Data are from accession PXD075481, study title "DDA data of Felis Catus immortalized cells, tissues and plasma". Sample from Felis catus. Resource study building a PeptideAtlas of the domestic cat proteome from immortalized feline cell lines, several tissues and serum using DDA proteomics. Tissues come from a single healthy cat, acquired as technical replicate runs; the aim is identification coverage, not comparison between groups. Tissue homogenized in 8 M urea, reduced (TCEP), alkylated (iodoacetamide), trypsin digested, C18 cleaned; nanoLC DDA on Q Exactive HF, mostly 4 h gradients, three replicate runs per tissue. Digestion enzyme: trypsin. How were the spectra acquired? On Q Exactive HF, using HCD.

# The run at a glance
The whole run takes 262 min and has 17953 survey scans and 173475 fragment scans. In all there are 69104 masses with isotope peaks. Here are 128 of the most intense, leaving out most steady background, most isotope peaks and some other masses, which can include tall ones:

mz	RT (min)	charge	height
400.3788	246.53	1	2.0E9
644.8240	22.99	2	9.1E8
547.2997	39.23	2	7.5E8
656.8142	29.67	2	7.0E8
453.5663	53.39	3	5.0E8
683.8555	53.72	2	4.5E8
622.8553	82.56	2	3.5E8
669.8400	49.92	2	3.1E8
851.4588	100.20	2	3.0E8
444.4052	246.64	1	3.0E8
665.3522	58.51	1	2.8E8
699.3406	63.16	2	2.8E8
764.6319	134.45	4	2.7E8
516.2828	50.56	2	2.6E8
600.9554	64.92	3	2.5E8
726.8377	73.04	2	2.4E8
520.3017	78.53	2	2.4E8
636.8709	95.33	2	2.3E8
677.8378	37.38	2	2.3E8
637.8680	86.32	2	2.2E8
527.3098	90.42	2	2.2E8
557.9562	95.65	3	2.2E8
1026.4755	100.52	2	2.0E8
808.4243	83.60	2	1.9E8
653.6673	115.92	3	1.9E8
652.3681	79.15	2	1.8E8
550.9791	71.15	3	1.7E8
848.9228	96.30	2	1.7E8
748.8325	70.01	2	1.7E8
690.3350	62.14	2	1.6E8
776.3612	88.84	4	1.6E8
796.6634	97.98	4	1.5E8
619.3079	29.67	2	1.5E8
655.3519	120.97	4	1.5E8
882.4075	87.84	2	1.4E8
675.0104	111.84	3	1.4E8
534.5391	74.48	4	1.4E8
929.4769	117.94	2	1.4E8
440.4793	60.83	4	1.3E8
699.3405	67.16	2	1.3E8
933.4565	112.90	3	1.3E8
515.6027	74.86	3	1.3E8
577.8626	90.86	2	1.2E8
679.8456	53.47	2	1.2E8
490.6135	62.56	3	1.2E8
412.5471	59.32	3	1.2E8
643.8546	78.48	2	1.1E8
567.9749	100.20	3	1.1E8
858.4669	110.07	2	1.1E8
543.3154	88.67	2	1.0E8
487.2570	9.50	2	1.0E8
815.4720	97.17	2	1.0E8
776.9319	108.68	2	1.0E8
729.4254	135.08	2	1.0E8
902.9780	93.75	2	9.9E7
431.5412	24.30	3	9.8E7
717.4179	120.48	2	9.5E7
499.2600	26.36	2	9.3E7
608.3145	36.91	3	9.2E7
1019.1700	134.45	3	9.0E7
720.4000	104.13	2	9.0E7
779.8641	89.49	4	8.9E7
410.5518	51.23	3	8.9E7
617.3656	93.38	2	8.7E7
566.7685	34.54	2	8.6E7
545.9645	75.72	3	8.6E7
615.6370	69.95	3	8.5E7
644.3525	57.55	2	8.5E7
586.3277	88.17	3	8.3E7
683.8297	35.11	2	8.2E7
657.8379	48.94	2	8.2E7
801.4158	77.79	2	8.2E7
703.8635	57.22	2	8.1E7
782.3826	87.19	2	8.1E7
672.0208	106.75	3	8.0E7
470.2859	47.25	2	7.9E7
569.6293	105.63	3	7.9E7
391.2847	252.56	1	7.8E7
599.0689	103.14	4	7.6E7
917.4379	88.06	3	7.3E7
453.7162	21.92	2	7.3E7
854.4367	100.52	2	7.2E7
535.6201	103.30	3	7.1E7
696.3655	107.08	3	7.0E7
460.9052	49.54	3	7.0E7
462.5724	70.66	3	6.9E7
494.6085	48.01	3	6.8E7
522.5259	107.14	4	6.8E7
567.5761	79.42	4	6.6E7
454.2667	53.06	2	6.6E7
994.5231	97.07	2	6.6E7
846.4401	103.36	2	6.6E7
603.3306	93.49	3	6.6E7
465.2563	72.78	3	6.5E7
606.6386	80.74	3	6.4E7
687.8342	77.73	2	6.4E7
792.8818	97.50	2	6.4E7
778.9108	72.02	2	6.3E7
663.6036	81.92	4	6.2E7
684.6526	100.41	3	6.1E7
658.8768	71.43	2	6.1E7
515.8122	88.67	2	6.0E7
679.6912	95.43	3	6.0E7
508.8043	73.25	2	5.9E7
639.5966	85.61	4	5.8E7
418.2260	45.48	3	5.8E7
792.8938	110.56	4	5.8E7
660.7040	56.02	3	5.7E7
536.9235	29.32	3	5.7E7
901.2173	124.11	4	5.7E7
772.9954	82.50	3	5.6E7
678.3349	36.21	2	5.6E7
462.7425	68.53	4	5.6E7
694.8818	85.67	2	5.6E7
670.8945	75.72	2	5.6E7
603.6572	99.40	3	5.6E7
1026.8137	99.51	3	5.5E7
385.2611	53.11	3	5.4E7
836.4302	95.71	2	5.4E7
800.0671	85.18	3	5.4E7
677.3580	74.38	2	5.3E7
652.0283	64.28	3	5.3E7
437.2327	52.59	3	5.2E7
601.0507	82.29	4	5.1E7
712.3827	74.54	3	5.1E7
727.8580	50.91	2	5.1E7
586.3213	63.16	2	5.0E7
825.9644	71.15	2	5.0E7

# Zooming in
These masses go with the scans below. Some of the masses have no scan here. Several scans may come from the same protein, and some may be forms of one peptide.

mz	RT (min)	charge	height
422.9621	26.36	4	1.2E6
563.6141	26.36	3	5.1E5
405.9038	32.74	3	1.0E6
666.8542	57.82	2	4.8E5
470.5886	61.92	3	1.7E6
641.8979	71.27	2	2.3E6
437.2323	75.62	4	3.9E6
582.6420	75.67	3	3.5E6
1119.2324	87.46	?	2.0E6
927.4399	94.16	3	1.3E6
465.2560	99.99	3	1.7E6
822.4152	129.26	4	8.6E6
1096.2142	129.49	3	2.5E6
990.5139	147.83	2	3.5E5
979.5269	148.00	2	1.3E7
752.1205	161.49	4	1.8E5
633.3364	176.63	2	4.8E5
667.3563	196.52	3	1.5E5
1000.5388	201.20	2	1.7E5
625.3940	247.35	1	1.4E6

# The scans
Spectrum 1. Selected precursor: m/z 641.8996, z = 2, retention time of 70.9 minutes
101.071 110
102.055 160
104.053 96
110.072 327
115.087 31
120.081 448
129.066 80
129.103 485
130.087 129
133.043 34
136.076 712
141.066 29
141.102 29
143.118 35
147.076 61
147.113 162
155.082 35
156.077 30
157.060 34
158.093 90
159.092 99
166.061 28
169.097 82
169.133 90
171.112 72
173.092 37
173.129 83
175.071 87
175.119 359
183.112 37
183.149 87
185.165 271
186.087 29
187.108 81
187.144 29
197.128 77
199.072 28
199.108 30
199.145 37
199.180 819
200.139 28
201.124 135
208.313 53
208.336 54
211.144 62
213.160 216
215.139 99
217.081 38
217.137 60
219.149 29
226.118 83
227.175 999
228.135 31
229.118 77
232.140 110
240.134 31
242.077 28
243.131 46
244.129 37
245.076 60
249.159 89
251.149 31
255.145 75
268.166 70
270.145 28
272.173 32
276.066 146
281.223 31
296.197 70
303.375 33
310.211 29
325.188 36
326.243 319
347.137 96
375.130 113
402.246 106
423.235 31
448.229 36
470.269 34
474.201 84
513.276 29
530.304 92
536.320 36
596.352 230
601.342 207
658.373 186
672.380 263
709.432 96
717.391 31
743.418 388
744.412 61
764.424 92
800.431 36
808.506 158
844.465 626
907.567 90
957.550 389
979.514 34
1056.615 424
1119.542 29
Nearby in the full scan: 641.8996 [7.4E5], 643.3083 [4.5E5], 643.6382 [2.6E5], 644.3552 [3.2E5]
Best candidate: IIVLTAAAQGIGR - 99%
Labelled peaks: 175.119 is y1 | 232.140 is y2 | 402.246 is y4 | 530.304 is y5 | 601.342 is y6 | 672.380 is y7 | 743.418 is y8 | 844.465 is y9 | 957.550 is y10 | 1056.615 is y11 | 227.175 is b2 | 326.243 is b3 | 158.093 is y1-NH3 | 513.276 is y5-NH3 | 470.269 is y10-H2O(2+) | 199.180 is a2 | 143.118 is GI-CO internal | 155.082 is TA-H2O internal | 171.112 is GI internal | 173.092 is TA internal | 185.165 is IV-CO internal | 186.087 is QG internal | 187.144 is LT-CO internal | 197.128 is LT-H2O internal | 213.160 is IV internal | 215.139 is LT internal | 226.118 is TAA-H2O internal | 228.135 is GIG internal | 244.129 is TAA internal | 101.071 is immonium Q

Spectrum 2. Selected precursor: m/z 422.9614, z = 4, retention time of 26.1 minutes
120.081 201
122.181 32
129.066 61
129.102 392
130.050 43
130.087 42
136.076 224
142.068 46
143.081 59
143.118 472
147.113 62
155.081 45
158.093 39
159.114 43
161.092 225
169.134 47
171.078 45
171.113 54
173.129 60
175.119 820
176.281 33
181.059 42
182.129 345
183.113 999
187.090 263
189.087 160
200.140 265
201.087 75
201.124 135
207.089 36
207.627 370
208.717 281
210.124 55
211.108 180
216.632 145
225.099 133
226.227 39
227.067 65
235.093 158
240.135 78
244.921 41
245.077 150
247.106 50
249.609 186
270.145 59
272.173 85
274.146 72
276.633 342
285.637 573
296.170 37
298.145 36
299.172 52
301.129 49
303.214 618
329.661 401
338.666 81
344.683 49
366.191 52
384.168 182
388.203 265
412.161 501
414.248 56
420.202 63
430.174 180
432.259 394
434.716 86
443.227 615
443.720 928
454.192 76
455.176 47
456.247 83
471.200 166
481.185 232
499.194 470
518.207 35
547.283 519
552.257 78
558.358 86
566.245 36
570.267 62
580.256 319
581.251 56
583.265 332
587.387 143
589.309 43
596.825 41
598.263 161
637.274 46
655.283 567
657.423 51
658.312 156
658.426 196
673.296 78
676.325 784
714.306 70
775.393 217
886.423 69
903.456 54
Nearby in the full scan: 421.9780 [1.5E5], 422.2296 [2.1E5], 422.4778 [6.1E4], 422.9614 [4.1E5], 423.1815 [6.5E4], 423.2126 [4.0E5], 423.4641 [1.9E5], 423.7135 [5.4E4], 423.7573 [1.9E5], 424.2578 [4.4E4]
Best candidate: EYHSVGIQVEDEKR - 99%
Labelled peaks: 175.119 is y1 | 303.214 is y2 | 432.259 is y3 | 216.632 is y3(2+) | 547.283 is y4 | 274.146 is y4(2+) | 676.325 is y5 | 338.666 is y5(2+) | 775.393 is y6 | 388.203 is y6(2+) | 903.456 is y7 | 430.174 is b3 | 673.296 is b6 | 158.093 is y1-NH3 | 414.248 is y3-H2O | 207.627 is y3-H2O(2+) | 658.312 is y5-H2O | 329.661 is y5-H2O(2+) | 886.423 is y7-NH3 | 443.227 is y7-H2O(2+) | 443.720 is y7-NH3(2+) | 412.161 is b3-H2O | 499.194 is b4-H2O | 598.263 is b5-H2O | 655.283 is b6-H2O | 143.118 is GI-CO internal | 171.113 is GI internal | 207.089 is HS-H2O internal | 225.099 is HS internal | 227.067 is ED-H2O internal | 245.077 is ED internal | 299.172 is GIQ internal | 301.129 is YH internal | 136.076 is immonium Y

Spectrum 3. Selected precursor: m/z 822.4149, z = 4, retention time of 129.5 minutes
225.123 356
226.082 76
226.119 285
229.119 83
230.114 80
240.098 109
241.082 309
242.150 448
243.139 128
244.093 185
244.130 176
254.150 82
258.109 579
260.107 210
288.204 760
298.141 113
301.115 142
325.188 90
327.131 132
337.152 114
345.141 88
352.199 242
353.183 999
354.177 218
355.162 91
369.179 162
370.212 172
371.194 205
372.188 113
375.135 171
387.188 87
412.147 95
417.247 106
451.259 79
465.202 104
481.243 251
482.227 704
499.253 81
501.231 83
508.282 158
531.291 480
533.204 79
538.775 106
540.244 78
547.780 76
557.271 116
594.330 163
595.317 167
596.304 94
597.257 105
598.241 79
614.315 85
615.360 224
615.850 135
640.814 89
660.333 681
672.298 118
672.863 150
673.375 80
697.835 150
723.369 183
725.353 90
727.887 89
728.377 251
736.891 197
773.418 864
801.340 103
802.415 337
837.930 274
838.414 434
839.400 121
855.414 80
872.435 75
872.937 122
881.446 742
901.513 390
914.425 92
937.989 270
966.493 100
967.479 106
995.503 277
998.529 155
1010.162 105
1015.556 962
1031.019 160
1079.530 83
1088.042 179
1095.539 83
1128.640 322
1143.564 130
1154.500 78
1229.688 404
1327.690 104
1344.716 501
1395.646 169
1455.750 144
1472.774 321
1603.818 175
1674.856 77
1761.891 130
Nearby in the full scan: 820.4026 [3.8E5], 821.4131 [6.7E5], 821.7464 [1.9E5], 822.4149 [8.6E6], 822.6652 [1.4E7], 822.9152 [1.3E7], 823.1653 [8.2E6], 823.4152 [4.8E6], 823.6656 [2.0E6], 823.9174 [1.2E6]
Best candidate: QLQELEDKQNADISAMQDTINKLENELR - 99%
Labelled peaks: 288.204 is y2 | 417.247 is y3 | 531.291 is y4 | 660.333 is y5 | 773.418 is y6 | 901.513 is y7 | 451.259 is y7(2+) | 1015.556 is y8 | 508.282 is y8(2+) | 1128.640 is y9 | 1229.688 is y10 | 1344.716 is y11 | 672.863 is y11(2+) | 1472.774 is y12 | 736.891 is y12(2+) | 1603.818 is y13 | 802.415 is y13(2+) | 1674.856 is y14 | 837.930 is y14(2+) | 1761.891 is y15 | 881.446 is y15(2+) | 937.989 is y16(2+) | 995.503 is y17(2+) | 1031.019 is y18(2+) | 1088.042 is y19(2+) | 242.150 is b2 | 370.212 is b3 | 499.253 is b4 | 998.529 is y8-NH3 | 1327.690 is y11-NH3 | 1455.750 is y12-NH3 | 727.887 is y12-H2O(2+) | 728.377 is y12-NH3(2+) | 872.435 is y15-H2O(2+) | 872.937 is y15-NH3(2+) | 1079.530 is y19-NH3(2+) | 1143.564 is y20-NH3(2+) | 225.123 is b2-NH3 | 352.199 is b3-H2O | 353.183 is b3-NH3 | 481.243 is b4-H2O | 482.227 is b4-NH3 | 594.330 is b5-H2O | 723.369 is b6-H2O | 966.493 is b8-H2O | 967.479 is b8-NH3 | 1095.539 is b9-NH3 | 547.780 is b9-H2O(2+) | 640.814 is b11-NH3(2+) | 1395.646 is b12-NH3 | 697.835 is b12-H2O(2+) | 229.119 is DI internal | 230.114 is QE-CO internal | 240.098 is QE-H2O internal | 244.093 is QD internal | 244.130 is DK internal | 258.109 is QE internal | 260.107 is MQ internal | 301.115 is NAD internal | 327.131 is QDT-H2O internal | 345.141 is QDT internal | 371.194 is LQE internal | 372.188 is DKQ internal | 375.135 is MQD internal | 387.188 is ADIS internal | 501.231 is EDKQ internal

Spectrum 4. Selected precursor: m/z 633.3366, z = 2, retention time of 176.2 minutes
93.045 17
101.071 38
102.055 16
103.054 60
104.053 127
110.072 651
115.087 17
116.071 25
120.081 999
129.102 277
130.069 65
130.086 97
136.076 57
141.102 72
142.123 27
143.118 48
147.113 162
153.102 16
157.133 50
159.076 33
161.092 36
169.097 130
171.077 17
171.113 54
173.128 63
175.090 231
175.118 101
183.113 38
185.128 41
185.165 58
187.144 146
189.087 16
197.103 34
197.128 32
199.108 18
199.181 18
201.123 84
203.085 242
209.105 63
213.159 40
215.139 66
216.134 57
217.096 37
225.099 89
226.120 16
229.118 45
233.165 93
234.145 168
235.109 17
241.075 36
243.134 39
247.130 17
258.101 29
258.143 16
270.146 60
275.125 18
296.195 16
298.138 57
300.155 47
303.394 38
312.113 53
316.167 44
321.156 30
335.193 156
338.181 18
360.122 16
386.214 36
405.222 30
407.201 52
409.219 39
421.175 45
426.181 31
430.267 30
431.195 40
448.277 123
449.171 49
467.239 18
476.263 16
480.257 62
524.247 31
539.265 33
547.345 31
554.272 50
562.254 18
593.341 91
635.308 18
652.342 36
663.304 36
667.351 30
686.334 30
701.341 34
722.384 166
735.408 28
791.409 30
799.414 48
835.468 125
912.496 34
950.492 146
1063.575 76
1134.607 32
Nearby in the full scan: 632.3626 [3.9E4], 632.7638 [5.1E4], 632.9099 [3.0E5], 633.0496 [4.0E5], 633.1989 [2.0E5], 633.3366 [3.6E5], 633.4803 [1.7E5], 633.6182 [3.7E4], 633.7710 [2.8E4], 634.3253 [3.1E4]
Best candidate: MALDIEIAAYR - 99%
Labelled peaks: 175.118 is y1 | 338.181 is y2 | 409.219 is y3 | 480.257 is y4 | 593.341 is y5 | 722.384 is y6 | 835.468 is y7 | 950.492 is y8 | 1063.575 is y9 | 1134.607 is y10 | 203.085 is b2 | 316.167 is b3 | 431.195 is b4 | 321.156 is y2-NH3 | 467.239 is y8-NH3(2+) | 175.090 is a2 | 300.155 is ALD internal | 102.055 is immonium E | 104.053 is immonium M | 136.076 is immonium Y

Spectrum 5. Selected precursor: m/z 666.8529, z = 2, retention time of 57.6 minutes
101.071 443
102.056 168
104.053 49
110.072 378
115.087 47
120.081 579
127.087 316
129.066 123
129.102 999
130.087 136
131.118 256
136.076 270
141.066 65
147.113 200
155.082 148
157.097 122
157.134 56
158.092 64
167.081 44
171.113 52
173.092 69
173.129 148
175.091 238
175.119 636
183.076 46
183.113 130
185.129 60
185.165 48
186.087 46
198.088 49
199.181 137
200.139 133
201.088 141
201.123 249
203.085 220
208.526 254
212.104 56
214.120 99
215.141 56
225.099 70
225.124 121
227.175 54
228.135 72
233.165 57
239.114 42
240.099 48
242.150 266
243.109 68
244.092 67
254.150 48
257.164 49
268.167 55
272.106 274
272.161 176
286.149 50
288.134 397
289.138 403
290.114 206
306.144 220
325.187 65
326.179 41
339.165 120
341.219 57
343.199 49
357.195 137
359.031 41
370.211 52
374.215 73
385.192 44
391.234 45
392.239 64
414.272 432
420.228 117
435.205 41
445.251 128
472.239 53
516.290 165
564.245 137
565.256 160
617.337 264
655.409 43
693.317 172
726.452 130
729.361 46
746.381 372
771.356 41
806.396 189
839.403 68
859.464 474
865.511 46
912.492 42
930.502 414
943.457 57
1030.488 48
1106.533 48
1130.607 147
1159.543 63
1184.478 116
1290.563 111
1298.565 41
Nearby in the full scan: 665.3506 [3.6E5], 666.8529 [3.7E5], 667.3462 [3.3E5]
Best candidate: AMSLALETAAAQR - 99%
Labelled peaks: 175.119 is y1 | 374.215 is y3 | 445.251 is y4 | 516.290 is y5 | 617.337 is y6 | 746.381 is y7 | 859.464 is y8 | 930.502 is y9 | 1130.607 is y11 | 203.085 is b2 | 290.114 is b3 | 158.092 is y1-NH3 | 286.149 is y2-NH3 | 912.492 is y9-H2O | 272.106 is b3-H2O | 385.192 is b4-H2O | 175.091 is a2 | 214.120 is AAA internal | 254.150 is SLA-H2O internal | 272.161 is SLA internal | 101.071 is immonium Q | 102.056 is immonium E | 104.053 is immonium M
Another precursor seems to contribute: LQQVLQMESHIQSTSDR, charge 3, m/z 667.34; its peaks: 242.150 is b2 | 370.211 is b3 | 565.256 is y5 | 693.317 is y6 | 806.396 is y7 | 943.457 is y8 | 1030.488 is y9

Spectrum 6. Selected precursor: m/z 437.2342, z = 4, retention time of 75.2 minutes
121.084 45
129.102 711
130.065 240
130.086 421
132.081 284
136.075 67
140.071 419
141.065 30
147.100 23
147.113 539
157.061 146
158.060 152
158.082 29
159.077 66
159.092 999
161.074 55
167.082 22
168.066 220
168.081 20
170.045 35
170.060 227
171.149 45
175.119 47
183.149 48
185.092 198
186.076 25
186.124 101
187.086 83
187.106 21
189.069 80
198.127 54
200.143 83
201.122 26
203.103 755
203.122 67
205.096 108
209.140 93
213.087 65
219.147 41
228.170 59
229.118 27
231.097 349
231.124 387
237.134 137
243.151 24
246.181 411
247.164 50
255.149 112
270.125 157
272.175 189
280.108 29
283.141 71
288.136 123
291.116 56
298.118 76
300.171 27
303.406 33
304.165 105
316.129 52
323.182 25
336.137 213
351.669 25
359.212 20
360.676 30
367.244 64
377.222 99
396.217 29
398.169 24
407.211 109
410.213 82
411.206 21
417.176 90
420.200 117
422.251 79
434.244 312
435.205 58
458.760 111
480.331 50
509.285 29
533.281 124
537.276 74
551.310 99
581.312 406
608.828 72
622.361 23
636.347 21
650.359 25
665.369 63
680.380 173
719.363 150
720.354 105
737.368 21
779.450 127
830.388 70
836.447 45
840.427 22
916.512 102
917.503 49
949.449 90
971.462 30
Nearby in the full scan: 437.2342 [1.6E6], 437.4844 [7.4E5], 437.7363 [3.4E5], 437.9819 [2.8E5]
Best candidate: TEWLDGKHVVFGMVK - 99%
Labelled peaks: 147.113 is y1 | 246.181 is y2 | 377.222 is y3 | 434.244 is y4 | 581.312 is y5 | 680.380 is y6 | 779.450 is y7 | 916.512 is y8 | 458.760 is y8(2+) | 551.310 is y10(2+) | 608.828 is y11(2+) | 665.369 is y12(2+) | 231.097 is b2 | 417.176 is b3 | 129.102 is y1-H2O | 130.086 is y1-NH3 | 228.170 is y2-H2O | 359.212 is y3-H2O | 213.087 is b2-H2O | 949.449 is b8-H2O | 203.103 is a2 | 161.074 is GM-CO internal | 186.124 is GK internal | 189.069 is GM internal | 201.122 is LD-CO internal | 205.096 is FG internal | 209.140 is HV-CO internal | 229.118 is LD internal | 237.134 is HV internal | 272.175 is WL-CO internal | 288.136 is GMV internal | 298.118 is EW-H2O internal | 300.171 is WL internal | 304.165 is VFG internal | 316.129 is EW internal | 323.182 is GKH internal | 336.137 is FGM internal | 422.251 is GKHV internal | 435.205 is VFGM internal | 159.092 is immonium W

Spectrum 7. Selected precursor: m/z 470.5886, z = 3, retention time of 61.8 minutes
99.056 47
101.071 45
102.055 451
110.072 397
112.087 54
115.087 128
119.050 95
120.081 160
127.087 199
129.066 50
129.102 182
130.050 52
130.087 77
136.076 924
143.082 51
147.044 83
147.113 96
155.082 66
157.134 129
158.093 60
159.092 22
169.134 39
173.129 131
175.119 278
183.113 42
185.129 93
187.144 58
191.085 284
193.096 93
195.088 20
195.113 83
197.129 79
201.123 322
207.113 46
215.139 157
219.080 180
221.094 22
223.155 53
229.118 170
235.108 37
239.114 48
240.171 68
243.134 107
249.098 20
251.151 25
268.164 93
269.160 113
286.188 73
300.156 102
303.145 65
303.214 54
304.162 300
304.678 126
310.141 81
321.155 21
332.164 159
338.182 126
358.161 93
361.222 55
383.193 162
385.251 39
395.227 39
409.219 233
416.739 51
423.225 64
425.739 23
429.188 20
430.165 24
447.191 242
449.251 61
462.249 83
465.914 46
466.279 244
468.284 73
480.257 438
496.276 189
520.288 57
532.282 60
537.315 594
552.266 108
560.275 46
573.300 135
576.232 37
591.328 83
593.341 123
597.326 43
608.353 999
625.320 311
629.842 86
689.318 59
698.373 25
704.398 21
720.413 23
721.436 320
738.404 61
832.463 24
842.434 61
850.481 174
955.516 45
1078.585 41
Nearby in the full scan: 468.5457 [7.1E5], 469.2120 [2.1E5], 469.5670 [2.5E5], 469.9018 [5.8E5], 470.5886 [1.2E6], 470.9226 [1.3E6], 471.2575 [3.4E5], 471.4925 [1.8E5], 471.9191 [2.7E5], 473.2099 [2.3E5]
Best candidate: M[Oxidation]ALDIEIAAYRK - 99%
Labelled peaks: 147.113 is y1 | 303.214 is y2 | 466.279 is y3 | 537.315 is y4 | 269.160 is y4(2+) | 608.353 is y5 | 304.678 is y5(2+) | 721.436 is y6 | 361.222 is y6(2+) | 850.481 is y7 | 425.739 is y7(2+) | 1078.585 is y9 | 219.080 is b2 | 332.164 is b3 | 447.191 is b4 | 560.275 is b5 | 689.318 is b6 | 129.102 is y1-H2O | 130.087 is y1-NH3 | 286.188 is y2-NH3 | 449.251 is y3-NH3 | 520.288 is y4-NH3 | 591.328 is y5-NH3 | 832.463 is y7-H2O | 416.739 is y7-H2O(2+) | 155.082 is b2-CH4SO | 268.164 is b3-CH4SO | 383.193 is b4-CH4SO | 496.276 is b5-CH4SO | 625.320 is b6-CH4SO | 738.404 is b7-CH4SO | 191.085 is a2 | 532.282 is a5 | 115.087 is AA-CO internal | 143.082 is AA internal | 157.134 is AL-CO internal | 185.129 is AL internal | 201.123 is LD-CO internal | 207.113 is AY-CO internal | 215.139 is IE-CO internal | 229.118 is LD internal | 235.108 is AY internal | 243.134 is IE internal | 300.156 is ALD internal | 358.161 is DIE internal | 462.249 is AAYR internal | 102.055 is immonium E | 112.087 is immonium R-NH3 | 136.076 is immonium Y

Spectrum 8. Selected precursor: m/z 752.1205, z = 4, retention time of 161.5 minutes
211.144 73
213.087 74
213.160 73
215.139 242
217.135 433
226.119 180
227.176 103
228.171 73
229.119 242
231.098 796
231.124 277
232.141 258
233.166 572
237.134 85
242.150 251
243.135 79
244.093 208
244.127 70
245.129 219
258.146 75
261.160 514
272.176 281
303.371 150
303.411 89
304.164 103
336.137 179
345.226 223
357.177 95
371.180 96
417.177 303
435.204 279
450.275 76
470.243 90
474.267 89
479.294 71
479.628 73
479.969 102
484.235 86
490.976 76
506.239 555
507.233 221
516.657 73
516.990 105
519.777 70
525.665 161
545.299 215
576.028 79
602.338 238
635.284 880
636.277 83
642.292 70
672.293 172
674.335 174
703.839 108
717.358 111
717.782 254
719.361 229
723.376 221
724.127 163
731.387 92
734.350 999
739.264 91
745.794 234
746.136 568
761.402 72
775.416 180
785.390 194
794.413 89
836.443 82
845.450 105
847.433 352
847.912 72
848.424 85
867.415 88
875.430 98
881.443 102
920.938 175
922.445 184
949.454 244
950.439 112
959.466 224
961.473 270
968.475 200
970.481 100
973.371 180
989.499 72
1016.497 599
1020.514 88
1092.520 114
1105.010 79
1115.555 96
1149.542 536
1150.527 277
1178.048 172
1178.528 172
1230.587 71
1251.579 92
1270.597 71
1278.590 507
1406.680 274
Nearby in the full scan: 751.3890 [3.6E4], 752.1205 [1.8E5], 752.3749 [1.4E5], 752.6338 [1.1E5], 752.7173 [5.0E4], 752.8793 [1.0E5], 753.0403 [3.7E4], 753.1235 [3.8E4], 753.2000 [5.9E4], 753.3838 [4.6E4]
Relative to scan 6, this peptide measures about 1259.55 Da heavier. Shared peaks include scan 6's b2 and b3. Moved by the same mass: scan 6's y1 to 1406.680 (y12 here).
Best candidate: TEWLDGKHVVFGMVKEGMNIVEAMER - 99%
Labelled peaks: 304.164 is y2 | 435.204 is y3 | 506.239 is y4 | 635.284 is y5 | 734.350 is y6 | 847.433 is y7 | 961.473 is y8 | 1092.520 is y9 | 1149.542 is y10 | 1278.590 is y11 | 1406.680 is y12 | 703.839 is y12(2+) | 920.938 is y16(2+) | 970.481 is y17(2+) | 231.098 is b2 | 417.177 is b3 | 484.235 is b8(2+) | 213.087 is b2-H2O | 949.454 is b8-H2O | 950.439 is b8-NH3 | 336.137 is FGM internal

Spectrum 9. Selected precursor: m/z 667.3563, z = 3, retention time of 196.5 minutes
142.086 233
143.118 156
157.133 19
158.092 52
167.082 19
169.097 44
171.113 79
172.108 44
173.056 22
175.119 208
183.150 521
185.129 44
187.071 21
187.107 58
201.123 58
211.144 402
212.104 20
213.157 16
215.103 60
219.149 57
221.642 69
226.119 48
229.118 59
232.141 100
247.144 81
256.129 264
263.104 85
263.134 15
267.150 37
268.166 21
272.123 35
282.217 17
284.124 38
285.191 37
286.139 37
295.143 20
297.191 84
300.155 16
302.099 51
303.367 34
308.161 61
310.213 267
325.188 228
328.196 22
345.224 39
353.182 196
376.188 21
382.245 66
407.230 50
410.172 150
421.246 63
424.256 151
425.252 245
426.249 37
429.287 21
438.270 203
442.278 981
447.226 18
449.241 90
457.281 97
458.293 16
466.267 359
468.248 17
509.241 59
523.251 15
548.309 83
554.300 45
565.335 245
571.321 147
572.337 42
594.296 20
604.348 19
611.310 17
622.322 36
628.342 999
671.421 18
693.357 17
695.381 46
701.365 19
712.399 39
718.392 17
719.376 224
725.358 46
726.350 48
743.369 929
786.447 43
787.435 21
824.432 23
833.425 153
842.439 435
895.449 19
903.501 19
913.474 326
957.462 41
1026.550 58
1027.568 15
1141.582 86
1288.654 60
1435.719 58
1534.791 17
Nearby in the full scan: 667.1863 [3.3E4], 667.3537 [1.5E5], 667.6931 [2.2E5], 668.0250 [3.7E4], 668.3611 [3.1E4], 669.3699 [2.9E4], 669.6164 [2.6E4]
Best candidate: [Acetyl]-VNPIVFFDIAVDGEPLGR - 99%
Labelled peaks: 175.119 is y1 | 232.141 is y2 | 345.224 is y3 | 442.278 is y4 | 221.642 is y4(2+) | 571.321 is y5 | 628.342 is y6 | 743.369 is y7 | 842.439 is y8 | 913.474 is y9 | 1026.550 is y10 | 1141.582 is y11 | 1288.654 is y12 | 1435.719 is y13 | 1534.791 is y14 | 142.086 is b1 | 256.129 is b2 | 353.182 is b3 | 466.267 is b4 | 565.335 is b5 | 712.399 is b6 | 158.092 is y1-NH3 | 328.196 is y3-NH3 | 425.252 is y4-NH3 | 611.310 is y6-NH3 | 725.358 is y7-H2O | 449.241 is b4-NH3 | 548.309 is b5-NH3 | 695.381 is b6-NH3 | 325.188 is a3 | 438.270 is a4 | 143.118 is AV-CO internal | 157.133 is IA-CO internal | 171.113 is AV internal | 173.056 is DG internal | 183.150 is PI-CO internal | 185.129 is IA internal | 187.071 is GE internal | 187.107 is VD-CO internal | 201.123 is DI-CO internal | 211.144 is PI internal | 212.104 is NP internal | 215.103 is VD internal | 219.149 is VF-CO internal | 229.118 is DI internal | 247.144 is VF internal | 263.104 is FD internal | 267.150 is FF-CO internal | 268.166 is PLG internal | 272.123 is VDG internal | 284.124 is GEP internal | 286.139 is AVD internal | 295.143 is FF internal | 300.155 is DIA internal | 302.099 is DGE internal | 310.213 is PIV internal | 376.188 is FDI internal | 410.172 is FFD internal | 424.256 is NPIV internal | 447.226 is FDIA internal | 457.281 is PIVF internal | 509.241 is VFFD internal | 604.348 is PIVFF internal | 719.376 is PIVFFD internal

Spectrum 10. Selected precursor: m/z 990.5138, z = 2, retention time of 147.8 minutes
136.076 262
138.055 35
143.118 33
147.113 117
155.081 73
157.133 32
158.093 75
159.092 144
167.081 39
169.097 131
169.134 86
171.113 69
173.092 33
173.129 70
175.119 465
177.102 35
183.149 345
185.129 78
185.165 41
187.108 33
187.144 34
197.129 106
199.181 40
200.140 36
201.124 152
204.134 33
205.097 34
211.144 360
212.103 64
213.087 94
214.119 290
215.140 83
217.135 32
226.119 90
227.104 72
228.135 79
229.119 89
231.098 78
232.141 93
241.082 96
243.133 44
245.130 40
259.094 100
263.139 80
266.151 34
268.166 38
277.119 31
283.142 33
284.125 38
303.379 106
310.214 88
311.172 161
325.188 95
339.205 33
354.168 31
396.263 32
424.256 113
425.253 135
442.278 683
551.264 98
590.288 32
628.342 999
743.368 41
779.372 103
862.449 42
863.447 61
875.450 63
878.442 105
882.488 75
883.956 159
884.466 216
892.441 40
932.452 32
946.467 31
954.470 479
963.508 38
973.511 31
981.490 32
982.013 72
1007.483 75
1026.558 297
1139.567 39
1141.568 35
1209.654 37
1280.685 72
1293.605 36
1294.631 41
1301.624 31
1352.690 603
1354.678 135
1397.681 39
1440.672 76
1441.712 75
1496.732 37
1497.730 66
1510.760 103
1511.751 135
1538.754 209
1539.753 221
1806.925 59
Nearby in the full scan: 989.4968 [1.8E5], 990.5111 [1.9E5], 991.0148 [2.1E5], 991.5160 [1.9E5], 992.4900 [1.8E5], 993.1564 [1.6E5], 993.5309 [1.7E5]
Against scan 9, the neutral mass is about 20.03 Da lighter. The peaks in common include scan 9's y1, y2, y4, y6, y7 and y10.
Best candidate: VNPIVFFDIAVDGEPLGR + a sodium ion in place of a proton (+21.982 Da) (site open) - 90%
Labelled peaks: 175.119 is y1 | 232.141 is y2 | 442.278 is y4 | 628.342 is y6 | 743.368 is y7 | 1026.558 is y10 | 883.956 is y16(2+) | 214.119 is b2 | 311.172 is b3 | 424.256 is b4 | 954.470 is b8 | 1352.690 is b12 | 1538.754 is b14 | 158.093 is y1-NH3 | 425.253 is y4-NH3 | 1293.605 is y12-NH3 | 1440.672 is y13-NH3 | 1539.753 is y14-NH3 | 875.450 is y16-NH3(2+) | 396.263 is a4 | 1510.760 is a14 | 143.118 is AV-CO internal | 157.133 is IA-CO internal | 171.113 is AV internal | 183.149 is PI-CO internal | 185.129 is IA internal | 211.144 is PI internal | 212.103 is NP internal | 227.104 is EP internal | 268.166 is PLG internal | 284.125 is GEP internal | 310.214 is PIV internal | 325.188 is NPI internal | 884.466 is y16(2+) 13C | 1511.751 is a14 13C

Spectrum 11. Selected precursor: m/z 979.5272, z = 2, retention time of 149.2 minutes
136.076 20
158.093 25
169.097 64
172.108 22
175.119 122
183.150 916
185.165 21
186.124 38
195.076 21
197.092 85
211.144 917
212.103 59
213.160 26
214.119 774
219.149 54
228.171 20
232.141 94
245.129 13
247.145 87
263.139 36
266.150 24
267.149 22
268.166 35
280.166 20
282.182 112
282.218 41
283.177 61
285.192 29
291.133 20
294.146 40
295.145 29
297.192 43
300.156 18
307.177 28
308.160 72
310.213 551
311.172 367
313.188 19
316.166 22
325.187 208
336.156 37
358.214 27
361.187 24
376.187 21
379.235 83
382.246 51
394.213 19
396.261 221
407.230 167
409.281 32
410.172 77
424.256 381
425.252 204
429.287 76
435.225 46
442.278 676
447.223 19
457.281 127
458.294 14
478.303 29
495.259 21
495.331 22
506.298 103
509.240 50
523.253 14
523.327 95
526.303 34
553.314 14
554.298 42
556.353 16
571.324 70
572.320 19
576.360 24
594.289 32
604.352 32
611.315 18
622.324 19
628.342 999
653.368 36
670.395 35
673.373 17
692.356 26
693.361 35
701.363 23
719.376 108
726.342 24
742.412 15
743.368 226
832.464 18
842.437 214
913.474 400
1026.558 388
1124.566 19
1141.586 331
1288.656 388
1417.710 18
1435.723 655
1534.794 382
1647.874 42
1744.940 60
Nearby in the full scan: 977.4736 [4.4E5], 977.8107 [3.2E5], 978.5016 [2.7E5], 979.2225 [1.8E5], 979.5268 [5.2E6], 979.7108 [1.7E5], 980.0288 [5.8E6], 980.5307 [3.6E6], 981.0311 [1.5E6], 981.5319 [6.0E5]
Against scan 10, the neutral mass is about 21.97 Da lighter. The peaks in common include that scan's b3, b4, y1, y2, y4, y6, y7 and y10.
Best candidate: VNPIVFFDIAVDGEPLGR - 99%
Labelled peaks: 175.119 is y1 | 232.141 is y2 | 442.278 is y4 | 571.324 is y5 | 628.342 is y6 | 743.368 is y7 | 842.437 is y8 | 913.474 is y9 | 1026.558 is y10 | 1141.586 is y11 | 1288.656 is y12 | 1435.723 is y13 | 1534.794 is y14 | 1647.874 is y15 | 1744.940 is y16 | 214.119 is b2 | 311.172 is b3 | 424.256 is b4 | 523.327 is b5 | 670.395 is b6 | 158.093 is y1-NH3 | 425.252 is y4-NH3 | 553.314 is y5-H2O | 554.298 is y5-NH3 | 611.315 is y6-NH3 | 726.342 is y7-NH3 | 1124.566 is y11-NH3 | 1417.710 is y13-H2O | 197.092 is b2-NH3 | 294.146 is b3-NH3 | 407.230 is b4-NH3 | 506.298 is b5-NH3 | 653.368 is b6-NH3 | 186.124 is a2 | 283.177 is a3 | 396.261 is a4 | 495.331 is a5 | 183.150 is PI-CO internal | 185.165 is IV-CO internal | 211.144 is PI internal | 212.103 is NP internal | 213.160 is IV internal | 219.149 is VF-CO internal | 247.145 is VF internal | 267.149 is FF-CO internal | 268.166 is PLG internal | 295.145 is FF internal | 300.156 is DIA internal | 310.213 is PIV internal | 325.187 is NPI internal | 376.187 is FDI internal | 394.213 is VFF internal | 410.172 is FFD internal | 447.223 is FDIA internal | 457.281 is PIVF internal | 509.240 is VFFD internal | 523.253 is FFDI internal | 604.352 is PIVFF internal | 719.376 is PIVFFD internal

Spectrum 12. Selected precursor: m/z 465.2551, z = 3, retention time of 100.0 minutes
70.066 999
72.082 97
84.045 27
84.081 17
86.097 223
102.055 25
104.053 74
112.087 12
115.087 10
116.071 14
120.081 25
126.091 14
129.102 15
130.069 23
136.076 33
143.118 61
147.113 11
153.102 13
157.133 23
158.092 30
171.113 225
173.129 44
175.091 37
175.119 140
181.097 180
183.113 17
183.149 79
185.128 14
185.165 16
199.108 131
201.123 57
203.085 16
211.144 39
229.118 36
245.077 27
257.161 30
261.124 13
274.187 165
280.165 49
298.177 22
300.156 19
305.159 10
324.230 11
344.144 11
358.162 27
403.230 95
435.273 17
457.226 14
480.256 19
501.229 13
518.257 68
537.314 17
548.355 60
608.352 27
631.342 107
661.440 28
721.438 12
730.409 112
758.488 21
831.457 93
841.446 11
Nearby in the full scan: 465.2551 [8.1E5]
Relative to scan 7, this peptide measures about 16.00 Da lighter. Recurring here: scan 7's y1, y4, y5 and y6. Shifted by that mass: scan 7's b2 to 203.085.
Best candidate: MALDIEIAAYRK - 90%
Labelled peaks: 147.113 is y1 | 537.314 is y4 | 608.352 is y5 | 721.438 is y6 | 203.085 is b2 | 129.102 is y1-H2O | 175.091 is a2 | 84.045 is immonium E-H2O | 84.081 is immonium K-NH3 | 86.097 is immonium L/I | 102.055 is immonium E | 104.053 is immonium M | 112.087 is immonium R-NH3 | 136.076 is immonium Y
Another precursor seems to contribute: GLPLLIFR, charge 2, m/z 464.80; its peaks: 171.113 is b2 | 175.119 is y1 | 435.273 is y3 | 548.355 is y4 | 661.440 is y5 | 758.488 is y6

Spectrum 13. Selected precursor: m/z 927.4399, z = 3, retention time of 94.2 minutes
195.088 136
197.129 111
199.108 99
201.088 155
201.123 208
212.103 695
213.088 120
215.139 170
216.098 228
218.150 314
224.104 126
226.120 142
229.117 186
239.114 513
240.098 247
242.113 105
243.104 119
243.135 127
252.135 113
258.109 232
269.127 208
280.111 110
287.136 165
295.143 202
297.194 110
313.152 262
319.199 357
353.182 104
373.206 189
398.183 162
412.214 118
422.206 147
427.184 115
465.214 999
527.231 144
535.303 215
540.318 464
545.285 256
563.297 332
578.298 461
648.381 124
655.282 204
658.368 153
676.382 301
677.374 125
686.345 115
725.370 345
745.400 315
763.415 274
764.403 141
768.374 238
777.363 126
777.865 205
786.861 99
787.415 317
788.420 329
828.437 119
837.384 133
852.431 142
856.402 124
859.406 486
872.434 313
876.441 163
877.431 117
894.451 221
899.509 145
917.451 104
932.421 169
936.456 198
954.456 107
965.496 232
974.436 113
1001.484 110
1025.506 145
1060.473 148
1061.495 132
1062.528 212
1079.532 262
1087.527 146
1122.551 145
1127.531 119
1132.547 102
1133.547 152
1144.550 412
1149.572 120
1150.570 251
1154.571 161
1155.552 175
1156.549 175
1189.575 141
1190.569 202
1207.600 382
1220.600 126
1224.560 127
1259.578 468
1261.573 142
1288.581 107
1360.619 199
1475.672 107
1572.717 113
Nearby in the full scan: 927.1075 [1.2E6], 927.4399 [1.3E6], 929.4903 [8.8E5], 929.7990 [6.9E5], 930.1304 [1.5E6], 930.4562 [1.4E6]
Best candidate: HTGPGILSMANAGPNTNGSEFFTC[Carbamidomethyl]TAK - 90%
Labelled peaks: 218.150 is y2 | 319.199 is y3 | 1261.573 is y11 | 239.114 is b2 | 563.297 is b6 | 676.382 is b7 | 763.415 is b8 | 894.451 is b9 | 965.496 is b10 | 1079.532 is b11 | 1150.570 is b12 | 1207.600 is b13 | 201.123 is y2-NH3 | 856.402 is y7-H2O | 545.285 is b6-H2O | 658.368 is b7-H2O | 745.400 is b8-H2O | 373.206 is b8-H2O(2+) | 876.441 is b9-H2O | 1132.547 is b12-H2O | 1133.547 is b12-NH3 | 1189.575 is b13-H2O | 1190.569 is b13-NH3 | 837.384 is b18-NH3(2+) | 535.303 is a6 | 648.381 is a7 | 212.103 is GPG internal | 226.120 is AGP internal | 269.127 is GPN internal | 295.143 is PNT-H2O internal | 313.152 is PNT internal

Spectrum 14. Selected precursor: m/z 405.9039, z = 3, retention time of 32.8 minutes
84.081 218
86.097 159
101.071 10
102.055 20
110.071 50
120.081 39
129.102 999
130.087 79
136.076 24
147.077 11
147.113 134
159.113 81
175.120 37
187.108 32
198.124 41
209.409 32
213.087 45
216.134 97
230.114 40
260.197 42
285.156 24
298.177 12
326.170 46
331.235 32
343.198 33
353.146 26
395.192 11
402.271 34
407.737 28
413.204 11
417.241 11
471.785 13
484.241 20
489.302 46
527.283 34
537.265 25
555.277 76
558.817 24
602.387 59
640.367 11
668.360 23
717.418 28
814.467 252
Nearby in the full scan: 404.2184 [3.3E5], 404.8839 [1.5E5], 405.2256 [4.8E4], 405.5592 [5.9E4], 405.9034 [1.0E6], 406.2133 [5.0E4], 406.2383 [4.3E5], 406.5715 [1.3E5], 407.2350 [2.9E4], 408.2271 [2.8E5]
Best candidate: VSSKPDLSAALK - 99%
Labelled peaks: 147.113 is y1 | 260.197 is y2 | 331.235 is y3 | 402.271 is y4 | 489.302 is y5 | 602.387 is y6 | 717.418 is y7 | 814.467 is y8 | 407.737 is y8(2+) | 471.785 is y9(2+) | 558.817 is y11(2+) | 187.108 is b2 | 129.102 is y1-H2O | 130.087 is y1-NH3 | 159.113 is a2 | 230.114 is SAA internal | 326.170 is PDL internal | 343.198 is LSAA internal | 413.204 is PDLS internal | 484.241 is PDLSA internal | 555.277 is PDLSAA internal | 84.081 is immonium K-NH3 | 86.097 is immonium L/I

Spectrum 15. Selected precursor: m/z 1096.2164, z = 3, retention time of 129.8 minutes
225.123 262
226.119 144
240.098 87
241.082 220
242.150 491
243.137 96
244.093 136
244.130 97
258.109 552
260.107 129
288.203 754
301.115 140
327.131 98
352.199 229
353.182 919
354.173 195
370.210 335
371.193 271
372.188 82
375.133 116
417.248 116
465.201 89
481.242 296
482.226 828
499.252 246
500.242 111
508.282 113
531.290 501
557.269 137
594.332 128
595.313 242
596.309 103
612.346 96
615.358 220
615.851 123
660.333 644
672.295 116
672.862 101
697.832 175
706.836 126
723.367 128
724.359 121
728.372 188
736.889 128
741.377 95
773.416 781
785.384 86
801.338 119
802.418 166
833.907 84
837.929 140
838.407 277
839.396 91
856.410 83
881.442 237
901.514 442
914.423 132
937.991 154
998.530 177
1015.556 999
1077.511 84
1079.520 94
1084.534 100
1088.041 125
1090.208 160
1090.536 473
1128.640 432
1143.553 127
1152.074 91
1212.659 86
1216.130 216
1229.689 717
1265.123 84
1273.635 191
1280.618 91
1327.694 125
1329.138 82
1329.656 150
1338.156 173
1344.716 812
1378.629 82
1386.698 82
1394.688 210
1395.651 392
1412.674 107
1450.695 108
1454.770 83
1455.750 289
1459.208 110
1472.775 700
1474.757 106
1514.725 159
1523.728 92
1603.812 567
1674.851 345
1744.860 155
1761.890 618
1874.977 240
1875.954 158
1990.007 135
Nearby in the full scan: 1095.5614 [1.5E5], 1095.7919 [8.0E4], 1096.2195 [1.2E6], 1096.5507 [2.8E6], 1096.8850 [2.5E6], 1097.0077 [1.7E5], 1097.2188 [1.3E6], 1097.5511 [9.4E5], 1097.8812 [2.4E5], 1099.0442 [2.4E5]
Same neutral mass as scan 3, at another charge and at about the same time. The peaks in common include scan 3's y13, y13(2+), y14, y14(2+), y15, y15(2+), y16(2+) and y19(2+).
Best candidate: QLQELEDKQNADISAMQDTINKLENELR - 99%
Labelled peaks: 288.203 is y2 | 417.248 is y3 | 531.290 is y4 | 660.333 is y5 | 773.416 is y6 | 901.514 is y7 | 1015.556 is y8 | 508.282 is y8(2+) | 1128.640 is y9 | 1229.689 is y10 | 1344.716 is y11 | 672.862 is y11(2+) | 1472.775 is y12 | 736.889 is y12(2+) | 1603.812 is y13 | 802.418 is y13(2+) | 1674.851 is y14 | 837.929 is y14(2+) | 1761.890 is y15 | 881.442 is y15(2+) | 1874.977 is y16 | 937.991 is y16(2+) | 1990.007 is y17 | 1088.041 is y19(2+) | 1152.074 is y20(2+) | 1216.130 is y21(2+) | 1273.635 is y22(2+) | 1338.156 is y23(2+) | 1394.688 is y24(2+) | 1459.208 is y25(2+) | 242.150 is b2 | 370.210 is b3 | 499.252 is b4 | 741.377 is b6 | 856.410 is b7 | 1412.674 is b12 | 706.836 is b12(2+) | 998.530 is y8-NH3 | 1212.659 is y10-NH3 | 1327.694 is y11-NH3 | 1454.770 is y12-H2O | 1455.750 is y12-NH3 | 728.372 is y12-NH3(2+) | 1744.860 is y15-NH3 | 1079.520 is y19-NH3(2+) | 1143.553 is y20-NH3(2+) | 1265.123 is y22-NH3(2+) | 1329.138 is y23-H2O(2+) | 1329.656 is y23-NH3(2+) | 1450.695 is y25-NH3(2+) | 1514.725 is y26-NH3(2+) | 225.123 is b2-NH3 | 352.199 is b3-H2O | 353.182 is b3-NH3 | 481.242 is b4-H2O | 482.226 is b4-NH3 | 594.332 is b5-H2O | 595.313 is b5-NH3 | 723.367 is b6-H2O | 724.359 is b6-NH3 | 1280.618 is b11-NH3 | 1395.651 is b12-NH3 | 697.832 is b12-H2O(2+) | 833.907 is b15-NH3(2+) | 1090.208 is precursor-H2O(3+) | 1090.536 is precursor-NH3(3+) | 240.098 is QE-H2O internal | 243.137 is EL internal | 244.093 is QD internal | 244.130 is DK internal | 258.109 is QE internal | 260.107 is MQ internal | 301.115 is NAD internal | 371.193 is LQE internal | 372.188 is DKQ internal | 375.133 is MQD internal

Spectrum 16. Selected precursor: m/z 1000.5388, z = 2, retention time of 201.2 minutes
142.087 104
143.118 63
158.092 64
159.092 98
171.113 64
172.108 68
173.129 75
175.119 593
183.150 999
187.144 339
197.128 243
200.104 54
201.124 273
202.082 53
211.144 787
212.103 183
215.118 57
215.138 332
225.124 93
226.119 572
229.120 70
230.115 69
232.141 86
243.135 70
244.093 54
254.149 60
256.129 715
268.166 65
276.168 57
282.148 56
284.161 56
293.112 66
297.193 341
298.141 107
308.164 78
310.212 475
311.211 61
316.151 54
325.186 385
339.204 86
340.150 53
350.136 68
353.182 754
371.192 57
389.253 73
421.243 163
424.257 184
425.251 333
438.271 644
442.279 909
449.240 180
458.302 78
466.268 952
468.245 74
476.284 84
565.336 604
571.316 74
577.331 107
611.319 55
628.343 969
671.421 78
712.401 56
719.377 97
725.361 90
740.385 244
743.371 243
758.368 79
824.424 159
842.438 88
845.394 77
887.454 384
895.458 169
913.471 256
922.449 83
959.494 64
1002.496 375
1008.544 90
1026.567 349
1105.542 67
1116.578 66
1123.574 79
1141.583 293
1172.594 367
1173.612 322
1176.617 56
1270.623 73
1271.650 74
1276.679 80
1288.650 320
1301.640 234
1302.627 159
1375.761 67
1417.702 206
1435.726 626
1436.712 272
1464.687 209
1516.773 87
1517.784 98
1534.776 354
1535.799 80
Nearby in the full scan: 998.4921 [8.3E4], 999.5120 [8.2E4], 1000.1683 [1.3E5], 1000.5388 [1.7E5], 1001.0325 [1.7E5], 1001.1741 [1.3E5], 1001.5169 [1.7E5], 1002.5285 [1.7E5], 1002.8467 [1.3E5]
The same neutral mass as scan 9, at another charge, but 5 min later. Recurring here: scan 9's y7, y8, y9, y10, y11, y12, y13 and y14.
Best candidate: [Acetyl]-VNPIVFFDIAVDGEPLGR - 99%
Labelled peaks: 175.119 is y1 | 232.141 is y2 | 442.279 is y4 | 571.316 is y5 | 628.343 is y6 | 743.371 is y7 | 842.438 is y8 | 913.471 is y9 | 1026.567 is y10 | 1141.583 is y11 | 1288.650 is y12 | 1435.726 is y13 | 1534.776 is y14 | 142.087 is b1 | 256.129 is b2 | 353.182 is b3 | 466.268 is b4 | 565.336 is b5 | 712.401 is b6 | 158.092 is y1-NH3 | 425.251 is y4-NH3 | 611.319 is y6-NH3 | 725.361 is y7-H2O | 824.424 is y8-H2O | 895.458 is y9-H2O | 1008.544 is y10-H2O | 1123.574 is y11-H2O | 1417.702 is y13-H2O | 1516.773 is y14-H2O | 1517.784 is y14-NH3 | 449.240 is b4-NH3 | 325.186 is a3 | 438.271 is a4 | 143.118 is AV-CO internal | 171.113 is AV internal | 183.150 is PI-CO internal | 201.124 is DI-CO internal | 211.144 is PI internal | 212.103 is NP internal | 229.120 is DI internal | 268.166 is PLG internal | 310.212 is PIV internal | 424.257 is NPIV internal | 719.377 is PIVFFD internal

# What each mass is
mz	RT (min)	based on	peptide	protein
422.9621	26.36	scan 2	EYHSVGIQVEDEKR	DLGAP2
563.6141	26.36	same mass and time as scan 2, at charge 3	EYHSVGIQVEDEKR	DLGAP2
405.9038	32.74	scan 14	VSSKPDLSAALK	NEFL
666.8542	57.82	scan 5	AMSLALETAAAQR	DLGAP2
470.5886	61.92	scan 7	M[Oxidation]ALDIEIAAYRK	NEFL
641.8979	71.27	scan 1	IIVLTAAAQGIGR	BDH2
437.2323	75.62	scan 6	TEWLDGKHVVFGMVK	PPIA
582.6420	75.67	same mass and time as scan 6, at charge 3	TEWLDGKHVVFGMVK	PPIA
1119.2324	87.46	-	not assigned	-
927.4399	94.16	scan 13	HTGPGILSMANAGPNTNGSEFFTC[Carbamidomethyl]TAK	a variant or close relative of PPIA
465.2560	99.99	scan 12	MALDIEIAAYRK	NEFL
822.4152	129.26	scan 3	QLQELEDKQNADISAMQDTINKLENELR	NEFL
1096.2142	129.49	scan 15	QLQELEDKQNADISAMQDTINKLENELR	NEFL
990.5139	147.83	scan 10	VNPIVFFDIAVDGEPLGR with a sodium ion in place of a proton (+21.982 Da); the site is not settled	PPIA
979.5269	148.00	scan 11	VNPIVFFDIAVDGEPLGR	PPIA
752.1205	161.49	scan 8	TEWLDGKHVVFGMVKEGMNIVEAMER	PPIA
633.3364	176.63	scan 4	MALDIEIAAYR	NEFL
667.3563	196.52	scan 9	[Acetyl]-VNPIVFFDIAVDGEPLGR	PPIA
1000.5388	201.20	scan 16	[Acetyl]-VNPIVFFDIAVDGEPLGR	PPIA
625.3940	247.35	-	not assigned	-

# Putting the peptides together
- Scans 2 and 5: 2 peptides of DLG associated protein 2 (DLGAP2, A0ABI7VWY7). These scans cover residues 717-729 and 795-808 of its 1088 residues.
- Scans 3, 4, 7, 12, 14 and 15: 4 peptides of Neurofilament light polypeptide (NEFL, A0ABI7YWN3). These scans cover residues 270-281, 354-381 and 402-413 of its 564 residues.
- Scans 6, 8, 9, 10, 11, 13 and 16: 4 peptides of Peptidyl-prolyl cis-trans isomerase A (PPIA, Q8HXS3) or of its close relatives.